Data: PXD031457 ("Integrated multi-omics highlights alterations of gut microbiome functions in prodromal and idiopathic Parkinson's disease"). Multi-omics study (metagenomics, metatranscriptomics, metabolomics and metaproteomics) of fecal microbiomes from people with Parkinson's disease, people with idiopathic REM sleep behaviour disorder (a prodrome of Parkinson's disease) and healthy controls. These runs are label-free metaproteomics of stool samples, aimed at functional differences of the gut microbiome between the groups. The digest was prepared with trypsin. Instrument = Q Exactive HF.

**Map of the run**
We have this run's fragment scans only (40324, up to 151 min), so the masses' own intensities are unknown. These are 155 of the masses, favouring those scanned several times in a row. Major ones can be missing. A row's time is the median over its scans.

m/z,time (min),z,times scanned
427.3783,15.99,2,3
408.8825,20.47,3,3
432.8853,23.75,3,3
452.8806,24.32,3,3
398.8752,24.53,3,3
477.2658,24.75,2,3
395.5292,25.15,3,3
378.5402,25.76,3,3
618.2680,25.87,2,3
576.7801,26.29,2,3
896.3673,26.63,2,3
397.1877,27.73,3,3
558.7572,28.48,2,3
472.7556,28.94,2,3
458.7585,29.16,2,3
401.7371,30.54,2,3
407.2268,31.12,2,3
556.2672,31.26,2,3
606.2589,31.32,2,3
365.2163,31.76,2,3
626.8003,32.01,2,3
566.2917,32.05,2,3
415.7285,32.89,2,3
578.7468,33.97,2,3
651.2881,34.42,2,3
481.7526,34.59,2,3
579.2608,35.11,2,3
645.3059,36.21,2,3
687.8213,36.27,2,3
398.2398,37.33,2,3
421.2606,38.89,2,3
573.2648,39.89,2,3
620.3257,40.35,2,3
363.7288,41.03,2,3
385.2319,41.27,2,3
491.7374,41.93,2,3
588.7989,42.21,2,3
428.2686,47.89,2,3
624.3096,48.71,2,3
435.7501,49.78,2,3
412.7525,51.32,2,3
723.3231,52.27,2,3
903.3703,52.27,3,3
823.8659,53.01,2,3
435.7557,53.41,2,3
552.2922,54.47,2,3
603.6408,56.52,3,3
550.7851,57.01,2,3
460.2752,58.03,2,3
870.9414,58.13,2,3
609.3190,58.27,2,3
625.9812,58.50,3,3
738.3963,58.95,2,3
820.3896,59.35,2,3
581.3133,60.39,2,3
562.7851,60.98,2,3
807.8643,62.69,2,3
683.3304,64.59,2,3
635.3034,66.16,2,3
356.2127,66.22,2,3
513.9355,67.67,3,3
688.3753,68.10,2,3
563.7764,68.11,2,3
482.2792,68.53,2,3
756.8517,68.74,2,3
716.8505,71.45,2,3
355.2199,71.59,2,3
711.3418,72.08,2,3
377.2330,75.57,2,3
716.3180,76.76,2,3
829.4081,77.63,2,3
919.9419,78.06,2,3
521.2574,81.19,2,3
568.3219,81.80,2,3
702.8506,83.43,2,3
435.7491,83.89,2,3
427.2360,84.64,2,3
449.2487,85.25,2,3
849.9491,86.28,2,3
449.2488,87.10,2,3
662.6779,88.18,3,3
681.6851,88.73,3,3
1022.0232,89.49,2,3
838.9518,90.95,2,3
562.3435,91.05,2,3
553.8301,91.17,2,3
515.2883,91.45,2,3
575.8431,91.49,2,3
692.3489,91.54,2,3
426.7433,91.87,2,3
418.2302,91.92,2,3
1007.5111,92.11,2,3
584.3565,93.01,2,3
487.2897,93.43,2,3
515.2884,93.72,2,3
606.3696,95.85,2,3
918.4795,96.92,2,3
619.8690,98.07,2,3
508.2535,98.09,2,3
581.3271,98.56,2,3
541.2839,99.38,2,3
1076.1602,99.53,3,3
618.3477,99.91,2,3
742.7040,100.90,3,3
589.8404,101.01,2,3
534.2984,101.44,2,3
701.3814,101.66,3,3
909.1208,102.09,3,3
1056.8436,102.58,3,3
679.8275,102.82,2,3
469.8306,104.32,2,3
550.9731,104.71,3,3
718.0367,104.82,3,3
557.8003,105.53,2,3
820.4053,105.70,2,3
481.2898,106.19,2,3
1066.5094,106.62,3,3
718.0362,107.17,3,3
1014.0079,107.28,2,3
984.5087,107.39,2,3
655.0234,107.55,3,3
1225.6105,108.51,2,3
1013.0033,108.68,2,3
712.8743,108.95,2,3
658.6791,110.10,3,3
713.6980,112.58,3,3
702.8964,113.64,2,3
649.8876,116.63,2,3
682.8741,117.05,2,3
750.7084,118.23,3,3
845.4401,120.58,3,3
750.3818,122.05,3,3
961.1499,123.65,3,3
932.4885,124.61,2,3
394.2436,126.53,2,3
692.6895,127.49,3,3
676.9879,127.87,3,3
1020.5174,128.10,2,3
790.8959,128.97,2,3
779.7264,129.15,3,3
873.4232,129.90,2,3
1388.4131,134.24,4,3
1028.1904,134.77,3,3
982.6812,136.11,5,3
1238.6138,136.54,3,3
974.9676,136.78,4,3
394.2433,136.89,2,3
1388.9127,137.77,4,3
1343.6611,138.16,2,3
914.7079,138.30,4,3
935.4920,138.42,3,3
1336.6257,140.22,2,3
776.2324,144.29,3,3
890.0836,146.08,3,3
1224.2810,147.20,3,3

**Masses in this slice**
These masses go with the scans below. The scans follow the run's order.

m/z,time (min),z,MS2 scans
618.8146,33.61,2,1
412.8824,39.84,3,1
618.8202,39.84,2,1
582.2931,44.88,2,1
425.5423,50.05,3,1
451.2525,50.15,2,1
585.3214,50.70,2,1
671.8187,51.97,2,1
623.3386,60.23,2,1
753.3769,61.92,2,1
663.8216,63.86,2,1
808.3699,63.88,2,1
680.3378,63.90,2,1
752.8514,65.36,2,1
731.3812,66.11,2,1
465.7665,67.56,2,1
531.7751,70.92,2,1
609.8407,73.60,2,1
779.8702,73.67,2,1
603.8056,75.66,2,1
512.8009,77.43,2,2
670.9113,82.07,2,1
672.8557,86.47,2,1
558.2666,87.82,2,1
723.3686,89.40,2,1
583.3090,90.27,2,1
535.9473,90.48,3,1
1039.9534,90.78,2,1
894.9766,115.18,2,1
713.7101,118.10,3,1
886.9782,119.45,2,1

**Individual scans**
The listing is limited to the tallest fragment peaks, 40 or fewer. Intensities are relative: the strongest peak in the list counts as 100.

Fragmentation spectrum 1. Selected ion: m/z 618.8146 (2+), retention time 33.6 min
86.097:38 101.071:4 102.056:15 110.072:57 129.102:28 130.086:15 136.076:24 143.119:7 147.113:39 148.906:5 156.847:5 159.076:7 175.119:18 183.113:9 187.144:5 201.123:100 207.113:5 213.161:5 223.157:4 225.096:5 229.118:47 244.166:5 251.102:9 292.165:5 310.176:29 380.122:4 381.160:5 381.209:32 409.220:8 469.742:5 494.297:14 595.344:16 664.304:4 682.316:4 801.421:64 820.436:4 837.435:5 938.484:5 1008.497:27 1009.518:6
Fragment assignments: 147.11 y1 +K | 310.18 y2 +Y | 381.21 y3 +A | 494.30 y4 +I | 595.34 y5 +T | 837.44 y7 +NQ | 1008.50 y9 +GN | 229.12 b2 +VE | 129.10 y1-H2O | 130.09 y1-NH3 | 292.17 y2-H2O | 201.12 a2 | 86.10 Imm-L/I | 101.07 Imm-Q | 102.06 Imm-E | 136.08 Imm-Y
Interpretation: VEGNNQTIAYK 99%

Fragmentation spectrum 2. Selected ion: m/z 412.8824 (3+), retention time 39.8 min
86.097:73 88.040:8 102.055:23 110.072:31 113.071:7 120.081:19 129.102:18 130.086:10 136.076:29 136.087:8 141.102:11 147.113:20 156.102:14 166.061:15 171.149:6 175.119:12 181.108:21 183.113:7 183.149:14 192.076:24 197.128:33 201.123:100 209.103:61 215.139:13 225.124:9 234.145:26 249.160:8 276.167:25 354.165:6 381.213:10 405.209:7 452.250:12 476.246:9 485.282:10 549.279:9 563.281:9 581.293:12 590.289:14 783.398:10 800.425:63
Fragment assignments: 175.12 y1 +R | 276.17 y2 +T | 405.21 y3 +E | 476.25 y4 +A | 590.29 y5 +N | 800.43 y7 +PI | 783.40 y7-NH3 | 88.04 a1 | 201.12 a2 | 181.11 internal AH-CO | 209.10 internal AH | 86.10 Imm-L/I | 102.06 Imm-E | 110.07 Imm-H
Interpretation: DIAHPINAETR 99%

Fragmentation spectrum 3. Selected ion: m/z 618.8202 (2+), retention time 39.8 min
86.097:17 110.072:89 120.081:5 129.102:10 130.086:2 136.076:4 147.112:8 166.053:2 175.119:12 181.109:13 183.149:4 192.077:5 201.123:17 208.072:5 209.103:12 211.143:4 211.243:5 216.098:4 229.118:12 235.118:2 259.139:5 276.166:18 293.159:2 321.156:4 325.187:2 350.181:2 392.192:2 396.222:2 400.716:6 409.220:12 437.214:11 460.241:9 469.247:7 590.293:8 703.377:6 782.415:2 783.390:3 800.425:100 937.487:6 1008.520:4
The same neutral mass as scan 2, in a different charge state and at about the same time. Recurring here: scan 2's y1, y2, y5 and y7.
Fragment assignments: 175.12 y1 +R | 276.17 y2 +T | 590.29 y5 +NAE | 703.38 y6 +I | 800.43 y7 +P | 400.72 y7^2 | 937.49 y8 +H | 469.25 y8^2 | 1008.52 y9 +A | 229.12 b2 +DI | 437.21 b4 +AH | 259.14 y2-NH3 | 782.42 y7-H2O | 783.39 y7-NH3 | 460.24 y8-H2O^2 | 201.12 a2 | 409.22 a4 | 181.11 internal AH-CO | 183.15 internal PI-CO | 209.10 internal AH | 211.14 internal PI | 235.12 internal HP | 325.19 internal PIN | 396.22 internal PINA | 86.10 Imm-L/I | 110.07 Imm-H
Interpretation: DIAHPINAETR 99%

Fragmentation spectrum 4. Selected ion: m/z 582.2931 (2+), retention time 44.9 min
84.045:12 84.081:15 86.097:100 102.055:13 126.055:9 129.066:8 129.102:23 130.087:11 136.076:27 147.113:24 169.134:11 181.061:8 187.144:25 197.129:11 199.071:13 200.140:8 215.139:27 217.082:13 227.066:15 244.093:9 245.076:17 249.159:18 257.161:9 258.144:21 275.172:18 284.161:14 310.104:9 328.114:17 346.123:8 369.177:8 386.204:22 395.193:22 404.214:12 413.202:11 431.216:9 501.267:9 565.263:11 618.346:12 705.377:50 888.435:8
Fragment assignments: 147.11 y1 +K | 275.17 y2 +Q | 404.21 y3 +E | 618.35 y5 +TI | 705.38 y6 +S | 245.08 b2 +ED | 346.12 b3 +T | 129.10 y1-H2O | 130.09 y1-NH3 | 257.16 y2-H2O | 258.14 y2-NH3 | 386.20 y3-H2O | 227.07 b2-H2O | 328.11 b3-H2O | 102.06 a1 | 217.08 a2 | 187.14 internal TI-CO | 197.13 internal TI-H2O | 215.14 internal TI | 431.22 internal STIE | 84.05 Imm-E-H2O | 84.08 Imm-K-NH3 | 86.10 Imm-L/I
Interpretation: EDTISTIEQK 99%

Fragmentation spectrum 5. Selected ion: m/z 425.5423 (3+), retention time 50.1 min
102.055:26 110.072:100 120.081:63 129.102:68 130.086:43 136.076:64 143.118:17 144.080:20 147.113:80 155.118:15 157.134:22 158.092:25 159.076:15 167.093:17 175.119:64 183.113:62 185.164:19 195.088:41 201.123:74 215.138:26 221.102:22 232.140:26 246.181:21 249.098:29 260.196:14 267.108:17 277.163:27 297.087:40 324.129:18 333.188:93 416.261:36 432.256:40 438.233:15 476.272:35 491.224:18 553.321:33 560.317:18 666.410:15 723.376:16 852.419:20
Fragment assignments: 175.12 y1 +R | 232.14 y2 +G | 333.19 y3 +T | 432.26 y4 +V | 560.32 y6 +GA | 723.38 y7 +Y | 852.42 y8 +E | 158.09 y1-NH3 | 201.12 a2 | 324.13 internal GHE | 102.06 Imm-E | 110.07 Imm-H | 136.08 Imm-Y
Interpretation: DLGHEYGAVTGR 99%

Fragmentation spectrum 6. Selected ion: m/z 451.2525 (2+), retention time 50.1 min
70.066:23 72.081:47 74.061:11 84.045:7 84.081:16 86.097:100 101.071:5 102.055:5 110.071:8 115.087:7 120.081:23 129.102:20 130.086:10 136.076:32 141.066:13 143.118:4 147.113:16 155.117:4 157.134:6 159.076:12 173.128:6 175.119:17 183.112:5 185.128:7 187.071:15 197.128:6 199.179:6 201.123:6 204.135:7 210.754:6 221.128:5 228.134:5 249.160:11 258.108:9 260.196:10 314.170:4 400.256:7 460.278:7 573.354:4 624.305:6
Fragment assignments: 147.11 y1 +K | 260.20 y2 +L | 460.28 y4 +AE | 573.35 y5 +L | 187.07 b2 +AD | 258.11 b3 +A | 129.10 y1-H2O | 130.09 y1-NH3 | 159.08 a2 | 314.17 internal LAE | 84.05 Imm-E-H2O | 84.08 Imm-K-NH3 | 86.10 Imm-L/I | 102.06 Imm-E
Interpretation: ADAALAELK 95%

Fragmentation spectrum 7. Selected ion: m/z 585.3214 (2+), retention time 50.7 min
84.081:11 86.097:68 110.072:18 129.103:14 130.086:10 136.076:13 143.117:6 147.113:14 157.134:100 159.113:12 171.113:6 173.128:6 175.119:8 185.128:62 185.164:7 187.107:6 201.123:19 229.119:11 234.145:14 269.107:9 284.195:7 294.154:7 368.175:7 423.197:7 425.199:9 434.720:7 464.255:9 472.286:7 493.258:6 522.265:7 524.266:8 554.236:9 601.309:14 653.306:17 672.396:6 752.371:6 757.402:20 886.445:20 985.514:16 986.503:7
Fragment assignments: 147.11 y1 +K | 234.15 y2 +S | 464.26 y4 +MV | 601.31 y5 +H | 757.40 y7 +GV | 886.45 y8 +E | 985.51 y9 +V | 493.26 y9^2 | 185.13 b2 +AI | 284.20 b3 +V | 129.10 y1-H2O | 130.09 y1-NH3 | 434.72 y8-H2O^2 | 157.13 a2 | 159.11 internal VS-CO | 187.11 internal VS | 201.12 internal VE-CO | 229.12 internal VE | 269.11 internal HM | 294.15 internal GVH | 368.18 internal VHM | 423.20 internal EGVH | 425.20 internal GVHM | 84.08 Imm-K-NH3 | 86.10 Imm-L/I | 110.07 Imm-H | 986.50 y9 isotope
Interpretation: AIVEGVHMVSK 99%

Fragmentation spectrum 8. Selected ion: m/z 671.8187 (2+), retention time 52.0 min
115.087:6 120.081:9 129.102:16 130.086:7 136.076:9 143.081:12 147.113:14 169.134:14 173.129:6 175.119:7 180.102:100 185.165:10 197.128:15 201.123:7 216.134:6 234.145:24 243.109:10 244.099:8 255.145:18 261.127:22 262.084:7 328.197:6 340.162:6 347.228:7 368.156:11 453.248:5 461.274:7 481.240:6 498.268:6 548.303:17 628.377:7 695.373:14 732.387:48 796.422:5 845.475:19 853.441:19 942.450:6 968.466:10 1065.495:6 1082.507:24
Fragment assignments: 147.11 y1 +K | 234.15 y2 +S | 347.23 y3 +L | 461.27 y4 +N | 548.30 y5 +S | 695.37 y6 +F | 796.42 y7 +T | 853.44 y8 +G | 968.47 y9 +D | 1082.51 y10 +N | 261.13 b2 +LM(ox) | 129.10 y1-H2O | 130.09 y1-NH3 | 216.13 y2-H2O | 197.13 b2-CH4SO | 120.08 Imm-F
Interpretation: LM(ox)NDGTFSNLSK 99%

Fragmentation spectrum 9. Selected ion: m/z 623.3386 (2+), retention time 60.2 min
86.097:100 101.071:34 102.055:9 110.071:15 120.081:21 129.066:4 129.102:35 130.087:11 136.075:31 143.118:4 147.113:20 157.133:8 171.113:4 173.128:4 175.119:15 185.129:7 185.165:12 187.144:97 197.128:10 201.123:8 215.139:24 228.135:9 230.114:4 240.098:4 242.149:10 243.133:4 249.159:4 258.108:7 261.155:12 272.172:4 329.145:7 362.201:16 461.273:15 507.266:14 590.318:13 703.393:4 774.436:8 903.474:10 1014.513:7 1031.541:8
Fragment assignments: 147.11 y1 +K | 261.16 y2 +N | 362.20 y3 +T | 461.27 y4 +V | 590.32 y5 +E | 703.39 y6 +L | 774.44 y7 +A | 903.47 y8 +E | 1031.54 y9 +Q | 215.14 b2 +TI | 129.10 y1-H2O | 130.09 y1-NH3 | 1014.51 y9-NH3 | 507.27 y9-H2O^2 | 197.13 b2-H2O | 187.14 a2 | 157.13 internal AL-CO | 173.13 internal VT-CO | 185.13 internal AL | 201.12 internal VT | 230.11 internal QE-CO | 240.10 internal QE-H2O | 242.15 internal IQ | 243.13 internal LE | 258.11 internal QE | 329.15 internal QEA | 86.10 Imm-L/I | 101.07 Imm-Q | 102.06 Imm-E
Interpretation: TIQEALEVTNK 99%

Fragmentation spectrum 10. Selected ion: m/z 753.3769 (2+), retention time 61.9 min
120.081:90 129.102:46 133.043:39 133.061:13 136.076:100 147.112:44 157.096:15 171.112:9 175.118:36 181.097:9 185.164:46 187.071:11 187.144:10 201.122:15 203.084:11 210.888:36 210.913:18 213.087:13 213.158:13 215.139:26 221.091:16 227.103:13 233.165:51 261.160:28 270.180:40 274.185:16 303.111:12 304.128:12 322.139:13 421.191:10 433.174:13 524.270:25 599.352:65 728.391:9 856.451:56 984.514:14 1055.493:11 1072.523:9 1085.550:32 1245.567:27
Fragment assignments: 175.12 y1 +R | 274.19 y2 +V | 599.35 y5 +PVE | 728.39 y6 +E | 856.45 y8 +GA | 984.51 y9 +Q | 1085.55 y10 +T | 1245.57 y11 +C(cam) | 261.16 b2 +FI | 421.19 b3 +C(cam) | 233.17 a2 | 227.10 internal EP | 120.08 Imm-F | 133.04 Imm-C(cam)
Interpretation: FIC(cam)TQGAEPVEVR 99%

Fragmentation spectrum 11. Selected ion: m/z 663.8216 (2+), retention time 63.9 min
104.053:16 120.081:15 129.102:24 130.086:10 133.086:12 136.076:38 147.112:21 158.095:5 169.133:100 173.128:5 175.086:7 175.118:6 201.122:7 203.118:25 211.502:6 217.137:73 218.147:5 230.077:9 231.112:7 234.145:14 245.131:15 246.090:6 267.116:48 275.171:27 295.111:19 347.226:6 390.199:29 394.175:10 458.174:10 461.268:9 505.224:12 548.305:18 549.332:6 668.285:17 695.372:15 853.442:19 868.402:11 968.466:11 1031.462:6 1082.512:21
Compared with scan 8, the neutral mass is about 15.99 Da lighter. Recurring here: that scan's y2, y3, y4, y5, y6, y8, y9 and y10. Moved by the same mass: scan 8's b2 to 245.13.
Fragment assignments: 147.11 y1 +K | 234.15 y2 +S | 347.23 y3 +L | 461.27 y4 +N | 548.31 y5 +S | 695.37 y6 +F | 853.44 y8 +GT | 968.47 y9 +D | 1082.51 y10 +N | 245.13 b2 +LM | 129.10 y1-H2O | 130.09 y1-NH3 | 390.20 y7-NH3^2 | 217.14 a2 | 173.13 internal LS-CO | 201.12 internal LS | 230.08 internal ND | 246.09 internal MN | 104.05 Imm-M | 120.08 Imm-F
Interpretation: LMNDGTFSNLSK 99%

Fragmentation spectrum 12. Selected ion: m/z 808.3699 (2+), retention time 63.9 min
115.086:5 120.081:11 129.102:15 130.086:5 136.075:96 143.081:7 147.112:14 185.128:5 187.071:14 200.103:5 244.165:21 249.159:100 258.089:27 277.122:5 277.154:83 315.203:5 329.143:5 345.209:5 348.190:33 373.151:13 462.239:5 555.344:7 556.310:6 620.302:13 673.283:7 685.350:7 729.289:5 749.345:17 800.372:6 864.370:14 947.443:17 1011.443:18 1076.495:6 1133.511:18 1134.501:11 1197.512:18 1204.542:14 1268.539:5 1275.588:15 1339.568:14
Fragment assignments: 147.11 y1 +K | 244.17 y2 +P | 315.20 y3 +A | 462.24 y4 +M(ox) | 620.30 y6 +GT | 749.35 y7 +E | 864.37 y8 +D | 1011.44 y9 +F | 1197.51 y11 +GE | 1268.54 y12 +A | 1339.57 y13 +A | 277.15 b2 +YL | 348.19 b3 +A | 129.10 y1-H2O | 130.09 y1-NH3 | 556.31 y6-CH4SO | 685.35 y7-CH4SO | 800.37 y8-CH4SO | 947.44 y9-CH4SO | 1076.50 y10-CH4SO | 1133.51 y11-CH4SO | 1204.54 y12-CH4SO | 1275.59 y13-CH4SO | 249.16 a2 | 115.09 internal AA-CO | 143.08 internal AA | 185.13 internal LA | 187.07 internal GE | 200.10 internal AAG | 277.12 internal EF | 329.14 internal AAGE | 120.08 Imm-F | 136.08 Imm-Y | 1134.50 y11-CH4SO isotope
Interpretation: YLAAGEFDEGTM(ox)APK 99%

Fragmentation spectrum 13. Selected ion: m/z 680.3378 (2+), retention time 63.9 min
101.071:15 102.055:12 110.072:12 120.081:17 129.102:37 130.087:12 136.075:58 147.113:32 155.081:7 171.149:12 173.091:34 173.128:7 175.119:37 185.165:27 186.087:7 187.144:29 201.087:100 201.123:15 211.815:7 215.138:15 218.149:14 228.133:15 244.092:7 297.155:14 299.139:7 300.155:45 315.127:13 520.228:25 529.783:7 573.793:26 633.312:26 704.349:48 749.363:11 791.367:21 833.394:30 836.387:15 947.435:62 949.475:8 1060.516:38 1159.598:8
Fragment assignments: none made
Interpretation: not identified

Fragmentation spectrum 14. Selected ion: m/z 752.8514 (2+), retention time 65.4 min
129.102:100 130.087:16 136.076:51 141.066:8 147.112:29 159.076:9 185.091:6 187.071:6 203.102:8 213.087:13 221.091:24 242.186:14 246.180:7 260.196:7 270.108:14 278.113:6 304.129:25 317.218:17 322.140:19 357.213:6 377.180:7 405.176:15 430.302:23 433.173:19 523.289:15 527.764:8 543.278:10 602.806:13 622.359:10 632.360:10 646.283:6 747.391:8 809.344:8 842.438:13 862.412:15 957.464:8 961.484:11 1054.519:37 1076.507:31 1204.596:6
Fragment assignments: 147.11 y1 +K | 246.18 y2 +V | 523.29 y4 +NY | 622.36 y5 +V | 842.44 y7 +GY | 957.46 y8 +D | 1054.52 y9 +P | 527.76 y9^2 | 221.09 b2 +YG | 322.14 b3 +T | 129.10 y1-H2O | 130.09 y1-NH3 | 304.13 b3-H2O | 433.17 b4-H2O | 141.07 internal GT-H2O | 159.08 internal GT | 185.09 internal PD-CO | 213.09 internal PD | 270.11 internal PDG | 278.11 internal NY | 377.18 internal YVN | 646.28 internal PDGYVN | 136.08 Imm-Y
Interpretation: YGTEPDGYVNYVK 99%
Likely also present: ADLKDVDDSDLGLK [z=2] - 187.07 b2 | 260.20 y2 | 317.22 y3 | 430.30 y4 | 543.28 b5 | 632.36 y6 | 747.39 y7 | 862.41 y8 | 961.48 y9 | 1076.51 y10 | 1204.60 y11

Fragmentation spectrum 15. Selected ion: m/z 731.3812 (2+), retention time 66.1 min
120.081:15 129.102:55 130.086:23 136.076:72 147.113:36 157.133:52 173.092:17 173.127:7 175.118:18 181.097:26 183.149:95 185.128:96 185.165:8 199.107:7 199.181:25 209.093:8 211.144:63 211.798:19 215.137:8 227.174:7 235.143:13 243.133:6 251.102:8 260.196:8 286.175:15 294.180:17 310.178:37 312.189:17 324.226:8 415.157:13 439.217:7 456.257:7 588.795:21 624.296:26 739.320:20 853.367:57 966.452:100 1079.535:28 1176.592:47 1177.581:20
Fragment assignments: 147.11 y1 +K | 310.18 y2 +Y | 439.22 y3 +E | 624.30 y5 +NA | 739.32 y6 +D | 853.37 y7 +N | 966.45 y8 +I | 1079.54 y9 +I | 1176.59 y10 +P | 588.80 y10^2 | 185.13 b2 +LA | 286.18 b3 +T | 129.10 y1-H2O | 130.09 y1-NH3 | 157.13 a2 | 173.09 internal AT | 181.10 internal TP-H2O | 183.15 internal PI-CO | 199.11 internal TP | 199.18 internal II-CO | 211.14 internal PI | 227.17 internal II | 294.18 internal TPI-H2O | 312.19 internal TPI | 324.23 internal PII | 415.16 internal NDNA | 136.08 Imm-Y | 1177.58 y10 isotope
Interpretation: LATPIINDNAEYK 99%

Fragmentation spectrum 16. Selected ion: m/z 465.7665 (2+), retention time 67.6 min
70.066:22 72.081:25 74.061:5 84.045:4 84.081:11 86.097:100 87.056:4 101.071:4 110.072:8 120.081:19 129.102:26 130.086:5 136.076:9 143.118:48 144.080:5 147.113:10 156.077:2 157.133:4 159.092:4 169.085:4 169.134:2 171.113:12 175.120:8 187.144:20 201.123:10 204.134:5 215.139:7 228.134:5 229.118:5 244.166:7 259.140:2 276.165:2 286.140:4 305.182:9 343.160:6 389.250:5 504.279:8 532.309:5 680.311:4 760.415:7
Fragment assignments: 147.11 y1 +K | 204.13 y2 +G | 305.18 y3 +T | 532.31 y5 +NL | 760.42 y7 +DI | 171.11 b2 +GL | 286.14 b3 +D | 129.10 y1-H2O | 130.09 y1-NH3 | 201.12 y4-NH3^2 | 143.12 a2 | 187.14 internal LT-CO | 215.14 internal LT | 228.13 internal IN | 229.12 internal LD | 343.16 internal DIN | 74.06 Imm-T | 84.08 Imm-K-NH3 | 86.10 Imm-L/I | 87.06 Imm-N
Interpretation: GLDINLTGK 99%

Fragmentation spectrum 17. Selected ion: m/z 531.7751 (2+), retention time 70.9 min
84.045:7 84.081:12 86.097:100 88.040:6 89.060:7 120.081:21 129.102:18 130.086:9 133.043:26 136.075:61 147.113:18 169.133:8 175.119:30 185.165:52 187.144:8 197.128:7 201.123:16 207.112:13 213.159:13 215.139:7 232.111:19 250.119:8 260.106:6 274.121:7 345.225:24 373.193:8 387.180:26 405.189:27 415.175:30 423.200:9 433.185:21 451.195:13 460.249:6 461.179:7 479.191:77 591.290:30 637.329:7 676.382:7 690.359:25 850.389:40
Fragment assignments: 175.12 y1 +R | 345.23 y3 +AV | 460.25 y4 +D | 591.29 y5 +M | 690.36 y6 +V | 850.39 y7 +C(cam) | 213.16 b2 +VL | 373.19 b3 +C(cam) | 185.17 a2 | 86.10 Imm-L/I | 88.04 Imm-D | 133.04 Imm-C(cam)
Interpretation: VLC(cam)VMDAVR 99%

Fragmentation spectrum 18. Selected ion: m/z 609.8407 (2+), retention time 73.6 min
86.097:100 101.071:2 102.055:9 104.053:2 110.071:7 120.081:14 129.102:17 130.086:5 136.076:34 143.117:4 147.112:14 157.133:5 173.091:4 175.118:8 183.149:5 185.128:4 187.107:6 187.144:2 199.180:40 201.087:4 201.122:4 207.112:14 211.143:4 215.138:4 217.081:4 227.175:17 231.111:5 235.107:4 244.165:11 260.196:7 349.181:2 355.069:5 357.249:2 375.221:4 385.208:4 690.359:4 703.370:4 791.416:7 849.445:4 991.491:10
Fragment assignments: 147.11 y1 +K | 260.20 y2 +L | 375.22 y3 +D | 690.36 y6 +SLD | 791.42 y7 +T | 991.49 y9 +AE | 227.18 b2 +IL | 129.10 y1-H2O | 130.09 y1-NH3 | 199.18 a2 | 157.13 internal LA-CO | 173.09 internal AE-CO | 185.13 internal LA | 201.09 internal AE | 201.12 internal SL | 86.10 Imm-L/I | 102.06 Imm-E
Interpretation: ILAETSLDDLK picked at isotope +1 90%

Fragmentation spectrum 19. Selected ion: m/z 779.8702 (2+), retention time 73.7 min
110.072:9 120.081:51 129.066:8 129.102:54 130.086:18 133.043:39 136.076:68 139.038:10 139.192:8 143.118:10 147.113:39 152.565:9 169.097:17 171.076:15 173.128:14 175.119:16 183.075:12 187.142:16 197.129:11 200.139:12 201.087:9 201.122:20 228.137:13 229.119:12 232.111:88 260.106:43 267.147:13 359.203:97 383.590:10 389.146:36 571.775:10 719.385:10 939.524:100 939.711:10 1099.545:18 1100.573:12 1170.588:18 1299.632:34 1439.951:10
Fragment assignments: 175.12 y1 +R | 359.20 y3 +PS | 939.52 y8 | 1099.55 y9 +C(cam) | 1170.59 y10 +A | 1299.63 y11 +E | 260.11 b2 +C(cam)V | 389.15 b3 +E | 133.04 a1 | 232.11 a2 | 183.08 internal EA-H2O | 201.09 internal EA | 201.12 internal VE-CO | 229.12 internal VE
Interpretation: C(cam)VEAC(cam)PEQLIPSR 95%

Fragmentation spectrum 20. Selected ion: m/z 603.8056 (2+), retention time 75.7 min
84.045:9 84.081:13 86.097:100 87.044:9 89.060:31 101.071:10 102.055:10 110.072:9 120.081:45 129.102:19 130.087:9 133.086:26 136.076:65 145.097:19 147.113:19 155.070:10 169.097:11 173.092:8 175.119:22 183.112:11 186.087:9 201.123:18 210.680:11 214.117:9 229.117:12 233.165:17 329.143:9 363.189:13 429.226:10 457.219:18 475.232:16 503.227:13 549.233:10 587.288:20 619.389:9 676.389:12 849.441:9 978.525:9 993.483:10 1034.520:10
Fragment assignments: 147.11 y1 +K | 363.19 y3 +TD | 676.39 y6 +SLL | 993.48 y9 +DAM | 214.12 b2 +VN | 329.14 b3 +D | 129.10 y1-H2O | 130.09 y1-NH3 | 84.08 Imm-K-NH3 | 86.10 Imm-L/I
Interpretation: VNDAMSLLTDK 99%

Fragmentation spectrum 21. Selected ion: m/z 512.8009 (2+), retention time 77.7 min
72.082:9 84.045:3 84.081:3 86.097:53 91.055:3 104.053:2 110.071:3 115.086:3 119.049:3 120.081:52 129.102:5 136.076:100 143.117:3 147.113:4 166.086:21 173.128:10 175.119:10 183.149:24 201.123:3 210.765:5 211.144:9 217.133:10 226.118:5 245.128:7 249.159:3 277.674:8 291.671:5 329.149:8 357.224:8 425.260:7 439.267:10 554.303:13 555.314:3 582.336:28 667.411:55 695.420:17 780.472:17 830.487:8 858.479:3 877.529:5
Fragment assignments: 175.12 y1 +R | 554.30 y4 +HLE | 780.47 y6 +IL | 877.53 y7 +P | 439.27 y7^2 | 245.13 b2 +FP | 217.13 a2 | 183.15 internal PI-CO | 211.14 internal PI | 84.05 Imm-E-H2O | 86.10 Imm-L/I | 110.07 Imm-H | 120.08 Imm-F | 555.31 y4 isotope
Interpretation: FPILHLER 90%

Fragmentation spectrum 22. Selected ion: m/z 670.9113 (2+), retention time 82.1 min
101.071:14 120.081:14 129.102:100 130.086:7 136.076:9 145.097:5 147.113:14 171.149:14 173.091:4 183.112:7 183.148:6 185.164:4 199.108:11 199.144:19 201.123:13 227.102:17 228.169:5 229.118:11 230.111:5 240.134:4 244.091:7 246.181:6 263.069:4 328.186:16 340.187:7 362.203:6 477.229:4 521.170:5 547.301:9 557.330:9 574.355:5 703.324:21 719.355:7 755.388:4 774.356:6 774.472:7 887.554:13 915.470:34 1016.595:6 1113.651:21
Fragment assignments: 147.11 y1 +K | 246.18 y2 +V | 574.36 y5 +SQI | 774.47 y7 +SL | 887.55 y8 +L | 1016.60 y9 +E | 1113.65 y10 +P | 557.33 y10^2 | 228.17 b2 +VK | 129.10 y1-H2O | 130.09 y1-NH3 | 101.07 Imm-Q
Interpretation: VKPELSLSQIVK 99%
Likely also present: LDQFM(ox)DLIDKAPEDSQK [z=3] - 229.12 b2 | 362.20 y3 | 477.23 y4 | 703.32 y6 | 774.36 y7

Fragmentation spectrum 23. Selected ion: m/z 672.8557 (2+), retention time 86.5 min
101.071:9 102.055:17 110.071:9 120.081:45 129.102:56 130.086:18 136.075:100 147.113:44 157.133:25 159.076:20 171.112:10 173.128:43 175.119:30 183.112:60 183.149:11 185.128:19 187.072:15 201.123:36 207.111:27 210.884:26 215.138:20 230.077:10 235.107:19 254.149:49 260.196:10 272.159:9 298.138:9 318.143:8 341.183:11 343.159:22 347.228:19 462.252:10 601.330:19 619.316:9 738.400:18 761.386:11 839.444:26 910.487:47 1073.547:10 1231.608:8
Fragment assignments: 147.11 y1 +K | 260.20 y2 +I | 347.23 y3 +S | 462.25 y4 +D | 738.40 y6 +YI | 839.44 y7 +T | 910.49 y8 +A | 1073.55 y9 +Y | 1231.61 y11 +SA | 201.12 b2 +LS | 272.16 b3 +A | 129.10 y1-H2O | 130.09 y1-NH3 | 183.11 b2-H2O | 254.15 b3-H2O | 173.13 a2 | 159.08 internal SA | 207.11 internal AY-CO | 235.11 internal AY | 136.08 Imm-Y
Interpretation: LSAYATYIDSIK 99%

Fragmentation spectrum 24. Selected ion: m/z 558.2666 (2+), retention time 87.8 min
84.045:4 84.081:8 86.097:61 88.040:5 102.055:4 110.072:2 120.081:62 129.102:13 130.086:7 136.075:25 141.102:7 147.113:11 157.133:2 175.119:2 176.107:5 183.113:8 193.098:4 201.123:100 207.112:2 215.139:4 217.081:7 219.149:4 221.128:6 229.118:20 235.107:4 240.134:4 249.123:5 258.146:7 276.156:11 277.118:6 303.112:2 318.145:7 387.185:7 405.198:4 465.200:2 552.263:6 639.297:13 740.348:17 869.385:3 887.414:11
Fragment assignments: 147.11 y1 +K | 276.16 y2 +E | 405.20 y3 +E | 552.26 y4 +F | 639.30 y5 +S | 740.35 y6 +T | 887.41 y7 +F | 229.12 b2 +DL | 129.10 y1-H2O | 130.09 y1-NH3 | 258.15 y2-H2O | 387.19 y3-H2O | 88.04 a1 | 201.12 a2 | 207.11 internal SF-CO | 221.13 internal FT-CO | 235.11 internal SF | 249.12 internal FT | 277.12 internal FE | 465.20 internal TSFE | 84.05 Imm-E-H2O | 84.08 Imm-K-NH3 | 86.10 Imm-L/I | 102.06 Imm-E | 120.08 Imm-F
Interpretation: DLFTSFEEK 99%

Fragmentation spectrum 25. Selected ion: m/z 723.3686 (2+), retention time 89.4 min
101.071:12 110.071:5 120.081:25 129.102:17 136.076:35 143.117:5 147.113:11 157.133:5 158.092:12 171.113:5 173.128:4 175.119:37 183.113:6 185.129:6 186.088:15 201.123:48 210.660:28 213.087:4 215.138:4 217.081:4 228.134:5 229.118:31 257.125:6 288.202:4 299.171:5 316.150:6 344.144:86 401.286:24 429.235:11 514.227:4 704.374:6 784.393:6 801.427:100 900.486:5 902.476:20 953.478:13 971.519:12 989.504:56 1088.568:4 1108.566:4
Fragment assignments: 175.12 y1 +R | 288.20 y2 +I | 401.29 y3 +L | 704.37 y6 +GMD | 801.43 y7 +P | 902.48 y8 +T | 989.50 y9 +S | 229.12 b2 +LD | 344.14 b3 +D | 158.09 y1-NH3 | 784.39 y7-NH3 | 201.12 a2 | 316.15 a3 | 514.23 internal PGMDL
Interpretation: LDDISTPGMDLIR 99%

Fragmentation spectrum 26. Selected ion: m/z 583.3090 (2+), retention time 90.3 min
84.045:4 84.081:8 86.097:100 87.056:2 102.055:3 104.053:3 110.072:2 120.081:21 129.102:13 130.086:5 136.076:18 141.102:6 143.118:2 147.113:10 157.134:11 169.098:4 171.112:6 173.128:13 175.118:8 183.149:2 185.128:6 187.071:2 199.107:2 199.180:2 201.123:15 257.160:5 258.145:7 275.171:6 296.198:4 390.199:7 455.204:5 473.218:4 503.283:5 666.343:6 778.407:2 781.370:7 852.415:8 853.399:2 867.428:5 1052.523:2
Fragment assignments: 147.11 y1 +K | 275.17 y2 +Q | 390.20 y3 +D | 503.28 y4 +L | 666.34 y5 +Y | 781.37 y6 +D | 852.42 y7 +A | 1052.52 y9 +SL | 201.12 b2 +LS | 129.10 y1-H2O | 130.09 y1-NH3 | 257.16 y2-H2O | 258.15 y2-NH3 | 296.20 b3-H2O | 173.13 a2 | 157.13 internal LA-CO | 185.13 internal LA | 187.07 internal AD | 84.05 Imm-Q-NH3 | 84.08 Imm-K-NH3 | 86.10 Imm-L/I | 136.08 Imm-Y
Interpretation: LSLADYLDQK 99%

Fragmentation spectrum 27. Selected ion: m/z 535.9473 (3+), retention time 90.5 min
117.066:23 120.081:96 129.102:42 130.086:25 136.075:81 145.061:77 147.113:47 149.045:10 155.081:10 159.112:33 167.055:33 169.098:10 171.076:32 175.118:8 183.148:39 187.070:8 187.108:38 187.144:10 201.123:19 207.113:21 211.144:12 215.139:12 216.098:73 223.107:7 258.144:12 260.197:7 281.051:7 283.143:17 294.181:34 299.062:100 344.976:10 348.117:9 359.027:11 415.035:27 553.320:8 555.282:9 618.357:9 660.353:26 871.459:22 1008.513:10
Fragment assignments: 147.11 y1 +K | 294.18 y2 +F | 871.46 y7 | 1008.51 y8 +H | 555.28 y9^2 +T | 660.35 y11^2 +PI | 145.06 b2 +SG | 216.10 b3 +A | 129.10 y1-H2O | 130.09 y1-NH3 | 117.07 a2 | 169.10 internal AP | 183.15 internal PI-CO | 187.14 internal IT-CO | 211.14 internal PI | 215.14 internal IT | 120.08 Imm-F
Interpretation: SGAAPITHFDTTLFK 99%

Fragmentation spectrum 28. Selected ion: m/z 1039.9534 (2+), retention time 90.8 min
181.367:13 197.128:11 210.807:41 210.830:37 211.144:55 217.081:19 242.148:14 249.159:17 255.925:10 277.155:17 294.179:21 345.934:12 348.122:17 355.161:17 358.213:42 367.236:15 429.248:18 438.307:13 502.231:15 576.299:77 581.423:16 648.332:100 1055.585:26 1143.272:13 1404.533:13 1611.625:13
Fragment assignments: 294.18 y2 +FK | 648.33 y5 +PQE | 217.08 b2 +TD | 348.12 b3 +M | 277.16 y2-NH3 | 355.16 internal PQE | 502.23 internal FPQE
Interpretation: TDMTQFTSEDQFPQEFK 90%

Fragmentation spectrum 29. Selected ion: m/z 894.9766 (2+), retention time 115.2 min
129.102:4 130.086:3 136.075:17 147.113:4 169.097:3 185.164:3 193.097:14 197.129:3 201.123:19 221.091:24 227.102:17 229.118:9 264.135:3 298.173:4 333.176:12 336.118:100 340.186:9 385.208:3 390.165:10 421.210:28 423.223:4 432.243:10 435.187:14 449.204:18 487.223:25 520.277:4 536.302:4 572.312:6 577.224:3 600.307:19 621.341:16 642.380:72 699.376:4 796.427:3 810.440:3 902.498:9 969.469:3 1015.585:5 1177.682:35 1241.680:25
Fragment assignments: 147.11 y1 +K | 333.18 y3 +GE | 432.24 y4 +V | 642.38 y6 +PL | 902.50 y8 +M(ox)I | 1015.59 y9 +I | 1241.68 y11 +PE | 621.34 y11^2 | 221.09 b2 +GY | 336.12 b3 +D | 449.20 b4 +I | 129.10 y1-H2O | 130.09 y1-NH3 | 1177.68 y11-CH4SO | 193.10 a2 | 421.21 a4 | 197.13 internal VP | 201.12 internal DI-CO | 227.10 internal PE | 229.12 internal DI | 340.19 internal PEI | 390.17 internal EIM(ox) | 487.22 internal PEIM(ox) | 600.31 internal PEIM(ox)I | 136.08 Imm-Y
Interpretation: GYDIVPEIM(ox)IPLVGEK 99%

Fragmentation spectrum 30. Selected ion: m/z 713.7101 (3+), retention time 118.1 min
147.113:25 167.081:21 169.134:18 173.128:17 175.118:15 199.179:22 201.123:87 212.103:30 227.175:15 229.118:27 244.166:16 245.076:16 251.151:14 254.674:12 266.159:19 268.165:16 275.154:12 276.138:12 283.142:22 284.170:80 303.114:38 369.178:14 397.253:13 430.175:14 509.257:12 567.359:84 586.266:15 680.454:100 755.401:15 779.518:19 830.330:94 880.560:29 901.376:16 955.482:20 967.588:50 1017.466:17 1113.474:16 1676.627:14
Fragment assignments: 147.11 y1 +K | 284.17 y2 +H | 397.25 y3 +L | 567.36 y5 +GL | 680.45 y6 +L | 779.52 y7 +V | 880.56 y8 +T | 967.59 y9 +S | 266.16 y2-H2O | 212.10 b3-H2O | 173.13 internal LS-CO | 199.18 internal LL-CO | 201.12 internal LS | 227.18 internal LL | 229.12 internal VE | 245.08 internal ED | 251.15 internal LH | 283.14 internal PGQ | 430.18 internal PGQM(ox) | 586.27 internal PGQM(ox)GV
Interpretation: ASAPGQM(ox)GVEDLSTVLGLLHK 90%

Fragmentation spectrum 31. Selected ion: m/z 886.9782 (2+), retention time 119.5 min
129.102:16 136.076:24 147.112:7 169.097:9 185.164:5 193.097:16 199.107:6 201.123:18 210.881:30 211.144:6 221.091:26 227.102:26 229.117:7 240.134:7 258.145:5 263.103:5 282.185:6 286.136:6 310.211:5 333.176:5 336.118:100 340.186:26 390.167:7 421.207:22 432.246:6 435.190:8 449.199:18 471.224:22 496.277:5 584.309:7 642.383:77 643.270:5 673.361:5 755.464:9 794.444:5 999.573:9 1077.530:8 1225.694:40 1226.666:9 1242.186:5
Relative to scan 29, this peptide measures about 16.00 Da lighter. Shared peaks include that scan's b2, b3, b4, y1, y3, y4 and y6. Shifted by that mass: scan 29's y9 to 999.57, y11 to 1225.69.
Fragment assignments: 147.11 y1 +K | 333.18 y3 +GE | 432.25 y4 +V | 642.38 y6 +PL | 755.46 y7 +I | 999.57 y9 +IM | 1225.69 y11 +PE | 221.09 b2 +GY | 336.12 b3 +D | 449.20 b4 +I | 129.10 y1-H2O | 258.15 y2-H2O | 193.10 a2 | 421.21 a4 | 199.11 internal PE-CO | 201.12 internal DI-CO | 211.14 internal IP | 227.10 internal PE | 229.12 internal DI | 286.14 internal VGE | 310.21 internal IVP | 340.19 internal PEI | 471.22 internal PEIM | 496.28 internal PLVGE | 584.31 internal PEIMI | 136.08 Imm-Y
Interpretation: GYDIVPEIMIPLVGEK 99%

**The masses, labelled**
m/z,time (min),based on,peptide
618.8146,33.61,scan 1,VEGNNQTIAYK
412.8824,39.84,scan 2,DIAHPINAETR
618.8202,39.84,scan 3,DIAHPINAETR
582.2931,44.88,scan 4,EDTISTIEQK
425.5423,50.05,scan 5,DLGHEYGAVTGR
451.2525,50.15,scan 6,ADAALAELK
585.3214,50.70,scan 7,AIVEGVHMVSK
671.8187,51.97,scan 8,LM(ox)NDGTFSNLSK
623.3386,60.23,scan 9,TIQEALEVTNK
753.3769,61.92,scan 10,FIC(cam)TQGAEPVEVR
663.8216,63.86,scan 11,LMNDGTFSNLSK
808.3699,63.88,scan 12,YLAAGEFDEGTM(ox)APK
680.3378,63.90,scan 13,no label
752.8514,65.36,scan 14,YGTEPDGYVNYVK
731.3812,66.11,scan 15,LATPIINDNAEYK
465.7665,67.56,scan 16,GLDINLTGK
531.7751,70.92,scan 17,VLC(cam)VMDAVR
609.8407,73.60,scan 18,ILAETSLDDLK picked at isotope +1
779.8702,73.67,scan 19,C(cam)VEAC(cam)PEQLIPSR
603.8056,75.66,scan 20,VNDAMSLLTDK
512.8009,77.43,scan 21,FPILHLER
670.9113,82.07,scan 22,VKPELSLSQIVK
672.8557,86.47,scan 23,LSAYATYIDSIK
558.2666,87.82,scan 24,DLFTSFEEK
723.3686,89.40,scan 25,LDDISTPGMDLIR
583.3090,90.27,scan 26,LSLADYLDQK
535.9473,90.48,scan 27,SGAAPITHFDTTLFK
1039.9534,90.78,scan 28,TDMTQFTSEDQFPQEFK
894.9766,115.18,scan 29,GYDIVPEIM(ox)IPLVGEK
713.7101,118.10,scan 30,ASAPGQM(ox)GVEDLSTVLGLLHK
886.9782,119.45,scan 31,GYDIVPEIMIPLVGEK